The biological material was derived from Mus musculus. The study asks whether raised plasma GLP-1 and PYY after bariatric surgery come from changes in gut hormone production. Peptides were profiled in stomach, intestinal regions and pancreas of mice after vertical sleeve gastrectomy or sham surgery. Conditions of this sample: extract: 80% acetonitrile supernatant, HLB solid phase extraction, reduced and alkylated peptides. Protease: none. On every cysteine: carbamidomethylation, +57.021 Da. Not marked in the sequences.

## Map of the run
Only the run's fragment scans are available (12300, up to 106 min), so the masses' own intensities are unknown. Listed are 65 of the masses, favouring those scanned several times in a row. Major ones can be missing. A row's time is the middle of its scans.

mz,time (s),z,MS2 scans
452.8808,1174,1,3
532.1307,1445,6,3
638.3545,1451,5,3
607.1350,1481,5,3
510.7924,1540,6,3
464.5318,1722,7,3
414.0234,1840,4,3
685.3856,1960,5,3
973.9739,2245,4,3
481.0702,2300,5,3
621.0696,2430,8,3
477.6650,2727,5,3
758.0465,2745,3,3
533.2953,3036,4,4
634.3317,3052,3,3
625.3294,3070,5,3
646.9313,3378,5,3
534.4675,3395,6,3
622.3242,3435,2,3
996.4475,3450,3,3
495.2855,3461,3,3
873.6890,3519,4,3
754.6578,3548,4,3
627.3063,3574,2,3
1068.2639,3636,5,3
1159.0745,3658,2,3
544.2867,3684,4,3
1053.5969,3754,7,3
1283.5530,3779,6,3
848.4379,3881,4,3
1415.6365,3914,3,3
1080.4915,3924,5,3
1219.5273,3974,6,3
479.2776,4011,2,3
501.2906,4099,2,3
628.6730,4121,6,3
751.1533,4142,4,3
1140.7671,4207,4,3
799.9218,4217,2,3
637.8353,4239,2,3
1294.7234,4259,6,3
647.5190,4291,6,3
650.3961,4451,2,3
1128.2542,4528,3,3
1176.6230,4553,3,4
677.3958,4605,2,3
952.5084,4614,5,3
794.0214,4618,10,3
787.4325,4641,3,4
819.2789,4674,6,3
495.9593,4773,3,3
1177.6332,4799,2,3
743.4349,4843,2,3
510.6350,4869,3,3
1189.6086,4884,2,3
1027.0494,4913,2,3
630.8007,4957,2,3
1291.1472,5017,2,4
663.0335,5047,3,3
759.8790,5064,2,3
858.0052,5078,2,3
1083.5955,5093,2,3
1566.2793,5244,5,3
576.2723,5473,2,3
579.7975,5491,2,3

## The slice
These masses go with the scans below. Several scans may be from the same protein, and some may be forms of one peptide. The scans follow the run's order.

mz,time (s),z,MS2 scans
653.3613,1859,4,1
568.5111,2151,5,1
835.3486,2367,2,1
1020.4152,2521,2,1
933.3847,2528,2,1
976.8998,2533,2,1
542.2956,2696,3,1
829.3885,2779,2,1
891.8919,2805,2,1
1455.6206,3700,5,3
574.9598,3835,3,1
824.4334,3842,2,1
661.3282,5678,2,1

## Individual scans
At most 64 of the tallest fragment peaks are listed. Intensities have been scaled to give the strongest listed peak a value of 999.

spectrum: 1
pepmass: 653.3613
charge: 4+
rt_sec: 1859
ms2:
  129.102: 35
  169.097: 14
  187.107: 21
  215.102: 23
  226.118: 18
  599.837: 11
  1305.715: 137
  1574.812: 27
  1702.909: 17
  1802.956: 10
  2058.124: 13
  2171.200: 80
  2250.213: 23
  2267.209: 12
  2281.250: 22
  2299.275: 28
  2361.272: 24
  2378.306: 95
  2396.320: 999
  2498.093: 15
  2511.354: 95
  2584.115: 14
Best hit: VDPQIQKVKSQEREQIKSLNDK [fairly high]
From: Keratin, type II cytoskeletal 1 (Krt1, P04104) (or a close relative), a common contaminant
Identified fragments:
mz,ion
129.102,y(1)-H2O
187.107,a(2)
215.102,b(2)
226.118,internal-PQ
599.837,y(20)^4+
1305.715,precursor^2+
1574.812,y(13)
1702.909,y(14)
2058.124,y(17)
2171.200,y(18)
2281.250,y(19)-H2O
2299.275,y(19)
2378.306,y(20)-H2O
2396.320,y(20)
2511.354,y(21)

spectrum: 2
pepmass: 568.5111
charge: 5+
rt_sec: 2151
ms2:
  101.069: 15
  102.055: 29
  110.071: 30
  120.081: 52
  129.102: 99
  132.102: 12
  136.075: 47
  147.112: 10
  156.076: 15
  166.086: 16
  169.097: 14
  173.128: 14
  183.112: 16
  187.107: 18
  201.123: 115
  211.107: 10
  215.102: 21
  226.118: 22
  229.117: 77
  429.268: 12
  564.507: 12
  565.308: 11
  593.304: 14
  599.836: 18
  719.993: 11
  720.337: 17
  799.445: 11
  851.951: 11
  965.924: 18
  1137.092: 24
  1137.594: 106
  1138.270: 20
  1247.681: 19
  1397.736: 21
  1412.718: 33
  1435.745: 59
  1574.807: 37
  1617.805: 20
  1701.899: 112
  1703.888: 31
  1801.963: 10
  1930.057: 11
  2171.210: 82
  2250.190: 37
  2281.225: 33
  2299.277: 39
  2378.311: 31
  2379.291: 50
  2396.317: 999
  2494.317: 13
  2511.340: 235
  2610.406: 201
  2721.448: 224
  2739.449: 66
Compared with scan 1, this peptide measures about 228.10 Da heavier. The peaks in common include that scan's y(13), y(18), y(19), y(20) and y(21).
Best hit: VEVDPQIQKVKSQEREQIKSLNDK [fairly high]
From: Keratin, type II cytoskeletal 1 (Krt1, P04104) (or a close relative), a common contaminant
Identified fragments:
mz,ion
101.069,imm(Q)
102.055,imm(E)
129.102,y(1)-H2O
147.112,y(1)
187.107,internal-VD-CO
201.123,a(2)
211.107,b(2)-H2O
215.102,internal-VD
226.118,internal-PQ
229.117,b(2)
799.445,y(20)^3+
851.951,y(14)^2+
1574.807,y(13)
1801.963,y(15)
1930.057,y(16)
2171.210,y(18)
2299.277,y(19)
2378.311,y(20)-H2O
2379.291,y(20)-NH3
2396.317,y(20)
2494.317,y(21)-NH3
2511.340,y(21)
2610.406,y(22)
2721.448,y(23)-H2O
2739.449,y(23)

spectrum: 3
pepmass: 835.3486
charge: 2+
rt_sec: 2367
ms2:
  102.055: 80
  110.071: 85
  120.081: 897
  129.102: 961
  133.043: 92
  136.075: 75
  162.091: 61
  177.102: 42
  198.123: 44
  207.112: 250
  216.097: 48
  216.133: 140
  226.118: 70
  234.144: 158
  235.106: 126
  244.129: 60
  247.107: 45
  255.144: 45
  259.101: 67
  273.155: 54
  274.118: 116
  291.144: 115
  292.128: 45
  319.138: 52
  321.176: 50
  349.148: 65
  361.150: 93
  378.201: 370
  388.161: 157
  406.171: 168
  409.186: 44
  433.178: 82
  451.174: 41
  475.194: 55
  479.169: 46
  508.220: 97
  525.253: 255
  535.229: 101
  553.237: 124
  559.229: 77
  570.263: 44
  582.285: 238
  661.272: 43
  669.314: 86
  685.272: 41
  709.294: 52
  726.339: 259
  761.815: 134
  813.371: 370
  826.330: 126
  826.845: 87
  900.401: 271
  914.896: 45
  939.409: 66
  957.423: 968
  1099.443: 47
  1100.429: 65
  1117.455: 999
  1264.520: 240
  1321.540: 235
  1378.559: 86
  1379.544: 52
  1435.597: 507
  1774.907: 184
Best hit: FSGGGFCGSSGSGFGSKS [high]
From: Keratin, type II cytoskeletal 1 (Krt1, P04104) (or a close relative), a common contaminant
Identified fragments:
mz,ion
120.081,imm(F)
133.043,imm(C(cam))
207.112,a(2)
216.133,y(2)-H2O
234.144,y(2)
235.106,b(2)
255.144,internal-GSK-H2O
259.101,internal-SGGG
273.155,internal-GSK
274.118,b(3)-H2O
292.128,b(3)
319.138,internal-GGGF
321.176,y(3)
349.148,b(4)
388.161,b(5)-H2O
406.171,b(5)
535.229,b(6)-H2O
553.237,b(6)
559.229,y(12)^2+
582.285,y(6)
661.272,y(14)^2+
669.314,y(7)
709.294,y(16)-H2O^2+
726.339,y(8)
761.815,y(17)^2+
813.371,y(9)
900.401,y(10)
939.409,y(11)-H2O
957.423,y(11)
1099.443,y(12)-H2O
1100.429,y(12)-NH3
1117.455,y(12)
1264.520,y(13)
1321.540,y(14)
1378.559,y(15)

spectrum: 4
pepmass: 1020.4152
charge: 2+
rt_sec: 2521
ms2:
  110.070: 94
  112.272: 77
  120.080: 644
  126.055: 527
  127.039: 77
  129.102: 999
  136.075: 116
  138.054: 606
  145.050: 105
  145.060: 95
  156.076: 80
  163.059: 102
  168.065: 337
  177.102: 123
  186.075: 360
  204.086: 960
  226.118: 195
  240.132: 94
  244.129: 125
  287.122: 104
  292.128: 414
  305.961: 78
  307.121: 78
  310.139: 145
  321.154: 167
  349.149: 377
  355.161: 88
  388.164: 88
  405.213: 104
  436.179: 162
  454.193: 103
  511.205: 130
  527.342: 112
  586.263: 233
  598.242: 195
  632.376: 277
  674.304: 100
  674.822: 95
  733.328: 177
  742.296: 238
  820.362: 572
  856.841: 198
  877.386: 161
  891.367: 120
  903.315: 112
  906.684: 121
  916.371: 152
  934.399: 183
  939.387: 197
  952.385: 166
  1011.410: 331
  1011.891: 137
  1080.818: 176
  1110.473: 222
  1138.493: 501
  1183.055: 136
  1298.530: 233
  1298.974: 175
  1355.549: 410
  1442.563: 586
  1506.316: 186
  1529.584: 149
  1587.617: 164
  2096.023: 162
Best hit: SGGGGGGRFSGGGFCGSSGSGFGS [high]
From: Keratin, type II cytoskeletal 1 (Krt1, P04104) (or a close relative), a common contaminant
Identified fragments:
mz,ion
120.080,imm(F)
145.060,b(2)
292.128,y(3)-H2O
310.139,y(3)
349.149,y(4)-H2O
436.179,y(5)-H2O
454.193,y(5)
511.205,y(6)
586.263,b(8)
598.242,y(7)
733.328,b(9)
742.296,y(9)
820.362,b(10)
856.841,b(21)-H2O^2+
877.386,b(11)
891.367,y(20)^2+
934.399,b(12)
939.387,b(22)^2+
1011.410,precursor-H2O^2+
1011.891,precursor-NH3^2+
1138.493,b(14)
1298.530,b(15)
1355.549,b(16)
1442.563,b(17)
1529.584,b(18)

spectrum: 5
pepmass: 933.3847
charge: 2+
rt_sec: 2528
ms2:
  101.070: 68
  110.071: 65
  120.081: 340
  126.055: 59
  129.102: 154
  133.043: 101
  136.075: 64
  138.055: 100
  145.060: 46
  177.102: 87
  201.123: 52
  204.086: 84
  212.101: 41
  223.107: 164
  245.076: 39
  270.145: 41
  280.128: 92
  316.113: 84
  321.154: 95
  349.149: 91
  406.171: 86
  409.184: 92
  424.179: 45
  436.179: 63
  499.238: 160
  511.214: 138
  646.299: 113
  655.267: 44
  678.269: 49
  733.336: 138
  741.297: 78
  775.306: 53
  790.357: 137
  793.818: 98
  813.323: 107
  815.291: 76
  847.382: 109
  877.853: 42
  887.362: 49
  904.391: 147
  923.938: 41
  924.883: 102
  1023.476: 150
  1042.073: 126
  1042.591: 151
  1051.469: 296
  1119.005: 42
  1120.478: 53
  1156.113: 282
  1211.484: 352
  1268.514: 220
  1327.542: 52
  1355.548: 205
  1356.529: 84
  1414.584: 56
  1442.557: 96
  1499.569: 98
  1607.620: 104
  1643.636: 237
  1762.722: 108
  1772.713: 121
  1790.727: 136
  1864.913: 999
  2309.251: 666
Compared with scan 4, the neutral mass is about 174.06 Da lighter. Moved by the same mass: scan 4's b(10) to 646.299 (b(8) here), b(17) to 1268.514 (b(15) here), b(18) to 1355.548 (b(16) here), y(5) to 280.128 (y(3) here), y(7) to 424.179 (y(5) here).
Best hit: GGGGGGRFSGGGFCGSSGSGFG [high]
From: Keratin, type II cytoskeletal 1 (Krt1, P04104) (or a close relative), a common contaminant
Identified fragments:
mz,ion
120.081,imm(F)
133.043,imm(C(cam))
145.060,internal-SG
223.107,y(2)
280.128,y(3)
349.149,y(4)-H2O
406.171,y(5)-H2O
424.179,y(5)
499.238,b(7)
511.214,y(6)
646.299,b(8)
655.267,y(8)
678.269,b(16)^2+
733.336,b(9)
741.297,b(18)-H2O^2+
790.357,b(10)
793.818,b(19)^2+
813.323,b(20)-H2O^2+
815.291,y(9)
847.382,b(11)
887.362,b(12)-NH3
904.391,b(12)
924.883,precursor-NH3^2+
1023.476,a(13)
1051.469,b(13)
1211.484,b(14)
1268.514,b(15)
1355.548,b(16)
1643.636,b(20)
1762.722,a(21)
1772.713,b(21)-H2O
1790.727,b(21)

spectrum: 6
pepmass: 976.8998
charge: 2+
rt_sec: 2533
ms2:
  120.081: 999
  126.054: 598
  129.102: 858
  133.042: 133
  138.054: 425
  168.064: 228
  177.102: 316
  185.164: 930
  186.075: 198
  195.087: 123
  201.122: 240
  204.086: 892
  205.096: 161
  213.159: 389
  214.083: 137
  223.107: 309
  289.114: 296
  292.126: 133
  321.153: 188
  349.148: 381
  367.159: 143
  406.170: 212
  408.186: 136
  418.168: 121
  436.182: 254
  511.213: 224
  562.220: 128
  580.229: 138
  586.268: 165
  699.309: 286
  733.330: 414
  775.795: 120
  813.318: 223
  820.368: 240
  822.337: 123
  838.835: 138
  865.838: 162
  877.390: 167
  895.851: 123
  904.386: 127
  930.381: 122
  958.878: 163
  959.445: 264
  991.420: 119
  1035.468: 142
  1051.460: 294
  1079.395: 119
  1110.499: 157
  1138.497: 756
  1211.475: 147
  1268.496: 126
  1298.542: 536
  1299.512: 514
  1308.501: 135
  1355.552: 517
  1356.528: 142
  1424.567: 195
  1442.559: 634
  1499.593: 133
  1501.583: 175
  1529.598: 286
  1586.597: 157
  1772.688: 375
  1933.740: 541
Against scan 5, the neutral mass is about 87.03 Da heavier. Recurring here: scan 5's y(2) and y(6). Shifted by that mass: that scan's b(7) to 586.268 (b(8) here), b(8) to 733.330 (b(9) here), b(9) to 820.368 (b(10) here), b(10) to 877.390 (b(11) here), b(12) to 991.420 (b(13) here).
Best hit: SGGGGGGRFSGGGFCGSSGSGFG [high]
From: Keratin, type II cytoskeletal 1 (Krt1, P04104) (or a close relative), a common contaminant
Identified fragments:
mz,ion
120.081,imm(F)
133.042,imm(C(cam))
205.096,y(2)-H2O
223.107,y(2)
289.114,internal-GSSG
292.126,internal-FSG
349.148,y(4)-H2O
367.159,y(4)
406.170,y(5)-H2O
511.213,y(6)
580.229,y(7)-H2O
586.268,b(8)
733.330,b(9)
820.368,b(10)
838.835,y(19)-H2O^2+
865.838,b(21)^2+
877.390,b(11)
895.851,y(21)-H2O^2+
930.381,b(22)-H2O^2+
991.420,b(13)
1110.499,a(14)
1138.497,b(14)
1298.542,b(15)
1355.552,b(16)
1424.567,b(17)-H2O
1442.559,b(17)
1529.598,b(18)

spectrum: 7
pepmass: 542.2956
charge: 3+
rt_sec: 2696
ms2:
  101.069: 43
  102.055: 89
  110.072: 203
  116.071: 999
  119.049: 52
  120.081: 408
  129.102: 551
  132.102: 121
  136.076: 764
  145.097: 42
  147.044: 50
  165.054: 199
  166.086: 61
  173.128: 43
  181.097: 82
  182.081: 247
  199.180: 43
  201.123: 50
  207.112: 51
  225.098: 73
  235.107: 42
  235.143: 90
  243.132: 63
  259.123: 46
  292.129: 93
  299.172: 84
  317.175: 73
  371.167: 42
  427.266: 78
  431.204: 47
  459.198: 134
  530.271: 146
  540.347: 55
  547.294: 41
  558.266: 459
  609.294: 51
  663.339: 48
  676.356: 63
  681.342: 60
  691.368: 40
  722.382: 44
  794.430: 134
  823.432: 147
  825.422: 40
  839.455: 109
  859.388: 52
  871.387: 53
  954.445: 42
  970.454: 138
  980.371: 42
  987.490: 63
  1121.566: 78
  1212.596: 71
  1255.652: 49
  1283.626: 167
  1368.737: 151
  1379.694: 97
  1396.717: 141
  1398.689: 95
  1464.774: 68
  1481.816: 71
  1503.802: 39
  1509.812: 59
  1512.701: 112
Best hit: YASHVPESVKNALIP [high]
From: 3'(2'),5'-bisphosphate nucleotidase 1 (Bpnt1, Q9Z0S1)
Identified fragments:
mz,ion
102.055,imm(E)
110.072,imm(H)
116.071,y(1)
136.076,imm(Y)
207.112,a(2)
225.098,internal-SH
235.107,b(2)
299.172,internal-NAL
427.266,internal-KNAL
431.204,a(4)
459.198,b(4)
530.271,a(5)
558.266,b(5)
871.387,b(8)
970.454,b(9)
1212.596,b(11)
1283.626,b(12)
1379.694,b(13)-NH3
1396.717,b(13)
1509.812,b(14)

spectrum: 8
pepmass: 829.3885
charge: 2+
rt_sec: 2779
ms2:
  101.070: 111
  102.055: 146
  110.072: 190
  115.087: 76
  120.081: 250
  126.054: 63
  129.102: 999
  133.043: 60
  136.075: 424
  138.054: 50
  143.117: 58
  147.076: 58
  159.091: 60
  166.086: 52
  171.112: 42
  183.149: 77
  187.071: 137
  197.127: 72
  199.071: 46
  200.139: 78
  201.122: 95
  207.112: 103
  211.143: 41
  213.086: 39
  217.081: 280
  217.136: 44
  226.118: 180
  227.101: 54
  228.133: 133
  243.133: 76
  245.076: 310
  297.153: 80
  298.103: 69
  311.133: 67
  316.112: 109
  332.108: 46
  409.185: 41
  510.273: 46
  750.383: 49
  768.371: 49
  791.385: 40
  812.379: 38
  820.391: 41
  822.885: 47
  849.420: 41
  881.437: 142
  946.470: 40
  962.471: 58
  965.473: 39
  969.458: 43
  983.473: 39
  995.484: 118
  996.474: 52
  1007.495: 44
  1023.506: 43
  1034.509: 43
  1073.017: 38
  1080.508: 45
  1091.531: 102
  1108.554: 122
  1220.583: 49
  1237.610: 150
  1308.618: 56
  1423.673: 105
Best hit: YAKFGSNINLEADES [fairly high]
From: Prefoldin subunit 4 (Pfdn4, Q3UWL8)
Identified fragments:
mz,ion
102.055,imm(E)
120.081,imm(F)
136.075,imm(Y)
207.112,a(2)
217.081,y(2)-H2O
298.103,internal-EAD-H2O
316.112,internal-EAD
332.108,y(3)-H2O
510.273,b(4)
768.371,b(7)
820.391,precursor-H2O^2+
881.437,b(8)
995.484,b(9)
1091.531,b(10)-NH3
1108.554,b(10)
1220.583,b(11)-NH3
1237.610,b(11)
1423.673,b(13)

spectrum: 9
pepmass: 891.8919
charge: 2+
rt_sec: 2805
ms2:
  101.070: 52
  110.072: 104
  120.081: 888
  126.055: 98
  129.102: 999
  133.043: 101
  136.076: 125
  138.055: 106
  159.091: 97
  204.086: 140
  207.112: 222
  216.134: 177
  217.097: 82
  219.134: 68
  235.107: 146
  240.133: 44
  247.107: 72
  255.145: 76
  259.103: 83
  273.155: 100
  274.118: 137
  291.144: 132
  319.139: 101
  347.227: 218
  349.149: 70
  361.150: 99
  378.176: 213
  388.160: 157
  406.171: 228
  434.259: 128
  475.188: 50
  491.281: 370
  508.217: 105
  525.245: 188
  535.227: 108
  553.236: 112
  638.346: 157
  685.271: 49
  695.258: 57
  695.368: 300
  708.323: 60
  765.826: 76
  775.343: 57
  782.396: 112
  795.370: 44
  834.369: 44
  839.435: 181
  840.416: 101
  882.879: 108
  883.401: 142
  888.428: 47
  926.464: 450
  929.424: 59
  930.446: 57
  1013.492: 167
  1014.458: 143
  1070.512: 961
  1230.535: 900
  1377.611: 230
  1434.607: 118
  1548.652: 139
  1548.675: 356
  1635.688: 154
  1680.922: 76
Compared with scan 3, the neutral mass is about 113.09 Da heavier. Shared peaks include scan 3's b(2), b(4), b(5) and b(6). Shifted by that mass: scan 3's y(2) to 347.227 (y(3) here), y(3) to 434.259 (y(4) here), y(6) to 695.368 (y(7) here), y(7) to 782.396 (y(8) here), y(8) to 839.435 (y(9) here).
Best hit: FSGGGFCGSSGSGFGSKSL [high]
From: Keratin, type II cytoskeletal 1 (Krt1, P04104) (or a close relative), a common contaminant
Identified fragments:
mz,ion
120.081,imm(F)
133.043,imm(C(cam))
207.112,a(2)
216.134,internal-SK
217.097,b(2)-H2O
219.134,y(2)
235.107,b(2)
255.145,internal-GSK-H2O
259.103,internal-SGGG
273.155,internal-GSK
274.118,b(3)-H2O
319.139,internal-GGGF
347.227,y(3)
349.149,b(4)
378.176,a(5)
388.160,b(5)-H2O
406.171,b(5)
434.259,y(4)
491.281,y(5)
525.245,a(6)
535.227,b(6)-H2O
553.236,b(6)
638.346,y(6)
695.258,b(7)-H2O
695.368,y(7)
765.826,y(17)-H2O^2+
782.396,y(8)
839.435,y(9)
882.879,precursor-H2O^2+
926.464,y(10)
1013.492,y(11)
1070.512,y(12)
1230.535,y(13)
1377.611,y(14)
1434.607,y(15)
1548.675,y(17)
1635.688,y(18)

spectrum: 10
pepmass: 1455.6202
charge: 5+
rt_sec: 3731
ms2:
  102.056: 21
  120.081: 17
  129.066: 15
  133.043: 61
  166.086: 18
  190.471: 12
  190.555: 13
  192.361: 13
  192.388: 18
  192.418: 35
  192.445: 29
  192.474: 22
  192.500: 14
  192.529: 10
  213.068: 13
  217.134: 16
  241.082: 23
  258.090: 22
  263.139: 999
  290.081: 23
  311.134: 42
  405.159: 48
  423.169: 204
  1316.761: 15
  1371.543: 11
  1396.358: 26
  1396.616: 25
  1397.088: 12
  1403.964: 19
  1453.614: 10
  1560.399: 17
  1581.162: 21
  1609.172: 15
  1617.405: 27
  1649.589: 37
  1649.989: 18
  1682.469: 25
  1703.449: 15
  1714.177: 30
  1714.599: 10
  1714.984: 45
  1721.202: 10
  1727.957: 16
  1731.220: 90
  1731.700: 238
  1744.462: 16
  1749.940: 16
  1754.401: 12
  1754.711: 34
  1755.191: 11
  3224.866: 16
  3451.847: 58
Best hit: no peptide assigned

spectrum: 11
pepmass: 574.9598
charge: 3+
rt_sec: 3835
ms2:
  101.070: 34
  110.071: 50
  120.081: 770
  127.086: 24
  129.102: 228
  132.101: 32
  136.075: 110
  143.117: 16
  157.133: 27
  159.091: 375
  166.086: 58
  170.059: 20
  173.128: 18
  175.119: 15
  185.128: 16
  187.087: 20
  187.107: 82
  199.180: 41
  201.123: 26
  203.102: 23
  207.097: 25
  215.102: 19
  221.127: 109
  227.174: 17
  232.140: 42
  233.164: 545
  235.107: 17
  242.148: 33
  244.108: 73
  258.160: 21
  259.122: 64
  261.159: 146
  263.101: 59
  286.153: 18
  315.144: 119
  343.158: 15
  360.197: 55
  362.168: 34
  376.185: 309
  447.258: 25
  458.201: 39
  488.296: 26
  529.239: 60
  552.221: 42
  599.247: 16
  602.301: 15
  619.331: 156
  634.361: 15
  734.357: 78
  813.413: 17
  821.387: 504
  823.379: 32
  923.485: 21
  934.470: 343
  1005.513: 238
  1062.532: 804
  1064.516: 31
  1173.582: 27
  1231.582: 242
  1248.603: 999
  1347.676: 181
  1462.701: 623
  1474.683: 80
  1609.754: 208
Best hit: LFDVWGAISDMKQGR [high]
From: PDZ domain-containing protein GIPC2 (Gipc2, Q9Z2H7)
Identified fragments:
mz,ion
101.070,imm(Q)
120.081,imm(F)
157.133,internal-AI-CO
159.091,imm(W)
173.128,internal-IS-CO
175.119,y(1)
185.128,internal-AI
187.107,internal-DV-CO
201.123,internal-IS
215.102,internal-DV
232.140,y(2)
233.164,a(2)
235.107,internal-FD-CO
242.148,internal-GAI
244.108,internal-WG
258.160,internal-VW-CO
261.159,b(2)
263.101,internal-FD
286.153,internal-VW
315.144,internal-WGA
360.197,y(3)
362.168,internal-FDV
376.185,b(3)
458.201,internal-DVWG
488.296,y(4)
602.301,y(5)-NH3
619.331,y(5)
734.357,y(6)
821.387,y(7)
934.470,y(8)
1005.513,y(9)
1062.532,y(10)
1231.582,y(11)-NH3
1248.603,y(11)
1347.676,y(12)
1462.701,y(13)
1474.683,b(13)-NH3
1609.754,y(14)

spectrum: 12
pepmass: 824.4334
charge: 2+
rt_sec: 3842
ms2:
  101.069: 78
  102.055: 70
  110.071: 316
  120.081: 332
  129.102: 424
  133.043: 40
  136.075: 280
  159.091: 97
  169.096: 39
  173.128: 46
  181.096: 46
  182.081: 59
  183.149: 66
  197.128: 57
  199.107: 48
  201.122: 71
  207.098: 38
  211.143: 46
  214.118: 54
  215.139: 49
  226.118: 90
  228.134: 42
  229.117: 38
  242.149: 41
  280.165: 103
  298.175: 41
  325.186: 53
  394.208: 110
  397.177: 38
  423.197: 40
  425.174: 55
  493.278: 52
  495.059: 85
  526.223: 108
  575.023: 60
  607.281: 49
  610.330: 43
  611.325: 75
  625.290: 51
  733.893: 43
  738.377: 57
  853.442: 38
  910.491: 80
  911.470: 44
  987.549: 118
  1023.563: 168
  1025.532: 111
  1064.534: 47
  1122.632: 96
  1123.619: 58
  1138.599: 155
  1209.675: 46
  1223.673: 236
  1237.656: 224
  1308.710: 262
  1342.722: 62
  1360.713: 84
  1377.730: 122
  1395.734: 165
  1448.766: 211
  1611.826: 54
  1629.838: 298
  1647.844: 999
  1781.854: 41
Best hit: (ac)-ASSHTVLMRLVASAY [high]
From: 3'(2'),5'-bisphosphate nucleotidase 1 (Bpnt1, Q9Z0S1)
Identified fragments:
mz,ion
110.071,imm(H)
136.075,imm(Y)
173.128,internal-TV-CO
182.081,y(1)
201.122,internal-TV
425.174,b(4)
526.223,b(5)
607.281,b(6)-H2O
610.330,b(11)-H2O^2+
625.290,b(6)
733.893,b(14)^2+
738.377,b(7)
910.491,y(8)
1023.563,y(9)
1025.532,b(9)
1122.632,y(10)
1138.599,b(10)
1209.675,a(11)
1223.673,y(11)
1237.656,b(11)
1308.710,b(12)
1342.722,y(12)-H2O
1360.713,y(12)
1377.730,b(13)-H2O
1395.734,b(13)
1448.766,b(14)-H2O
1647.844,precursor

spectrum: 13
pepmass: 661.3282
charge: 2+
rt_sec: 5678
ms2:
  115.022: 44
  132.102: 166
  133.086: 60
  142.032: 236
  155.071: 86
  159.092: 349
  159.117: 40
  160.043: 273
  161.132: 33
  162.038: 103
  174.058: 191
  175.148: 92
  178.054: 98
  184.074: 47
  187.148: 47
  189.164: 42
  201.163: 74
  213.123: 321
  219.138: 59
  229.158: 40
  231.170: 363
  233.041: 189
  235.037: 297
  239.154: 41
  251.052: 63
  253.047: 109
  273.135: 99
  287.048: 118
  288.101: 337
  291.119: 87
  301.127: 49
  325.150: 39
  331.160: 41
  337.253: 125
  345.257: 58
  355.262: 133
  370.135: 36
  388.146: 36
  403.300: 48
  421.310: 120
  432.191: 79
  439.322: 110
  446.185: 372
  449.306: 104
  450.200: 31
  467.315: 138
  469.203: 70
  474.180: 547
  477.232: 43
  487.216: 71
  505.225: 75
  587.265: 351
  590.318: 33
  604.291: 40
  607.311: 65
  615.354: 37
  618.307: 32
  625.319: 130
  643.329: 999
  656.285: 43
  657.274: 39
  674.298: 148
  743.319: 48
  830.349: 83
Best hit: (ac)-MNWLSSSSGVVL [high]
From: Rho GTPase-activating protein 18 (Arhgap18, Q8K0Q5)
Identified fragments:
mz,ion
132.102,y(1)
159.092,imm(W)
174.058,b(1)
231.170,y(2)
288.101,b(2)
331.160,internal-SSGV
446.185,a(3)
474.180,b(3)
587.265,b(4)
656.285,b(5)-H2O
657.274,b(5)-NH3
674.298,b(5)
743.319,b(6)-H2O
830.349,b(7)-H2O

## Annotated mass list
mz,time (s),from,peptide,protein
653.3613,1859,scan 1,VDPQIQKVKSQEREQIKSLNDK,"Krt1 (or a close relative), a contaminant"
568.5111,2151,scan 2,VEVDPQIQKVKSQEREQIKSLNDK,"Krt1 (or a close relative), a contaminant"
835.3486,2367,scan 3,FSGGGFCGSSGSGFGSKS,"Krt1 (or a close relative), a contaminant"
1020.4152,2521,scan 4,SGGGGGGRFSGGGFCGSSGSGFGS,"Krt1 (or a close relative), a contaminant"
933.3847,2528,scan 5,GGGGGGRFSGGGFCGSSGSGFG,"Krt1 (or a close relative), a contaminant"
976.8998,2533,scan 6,SGGGGGGRFSGGGFCGSSGSGFG,"Krt1 (or a close relative), a contaminant"
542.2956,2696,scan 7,YASHVPESVKNALIP,Bpnt1
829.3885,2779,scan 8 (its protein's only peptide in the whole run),YAKFGSNINLEADES,Pfdn4 (rests on one peptide)
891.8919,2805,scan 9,FSGGGFCGSSGSGFGSKSL,"Krt1 (or a close relative), a contaminant"
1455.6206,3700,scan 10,no label,-
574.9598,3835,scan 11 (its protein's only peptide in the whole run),LFDVWGAISDMKQGR,Gipc2 (rests on one peptide)
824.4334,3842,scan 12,(ac)-ASSHTVLMRLVASAY,Bpnt1
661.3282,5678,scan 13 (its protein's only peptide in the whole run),(ac)-MNWLSSSSGVVL,Arhgap18 (rests on one peptide)

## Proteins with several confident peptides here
- Scans 1, 2, 3, 4, 5, 6 and 9: 7 peptides of Keratin, type II cytoskeletal 1 (Krt1, P04104), a common contaminant. These scans cover residues 42-68 and 175-198 of its 637 residues.
- Scans 7 and 12: 2 peptides of 3'(2'),5'-bisphosphate nucleotidase 1 (Bpnt1, Q9Z0S1). These scans cover residues 2-16 and 294-308 of its 308 residues.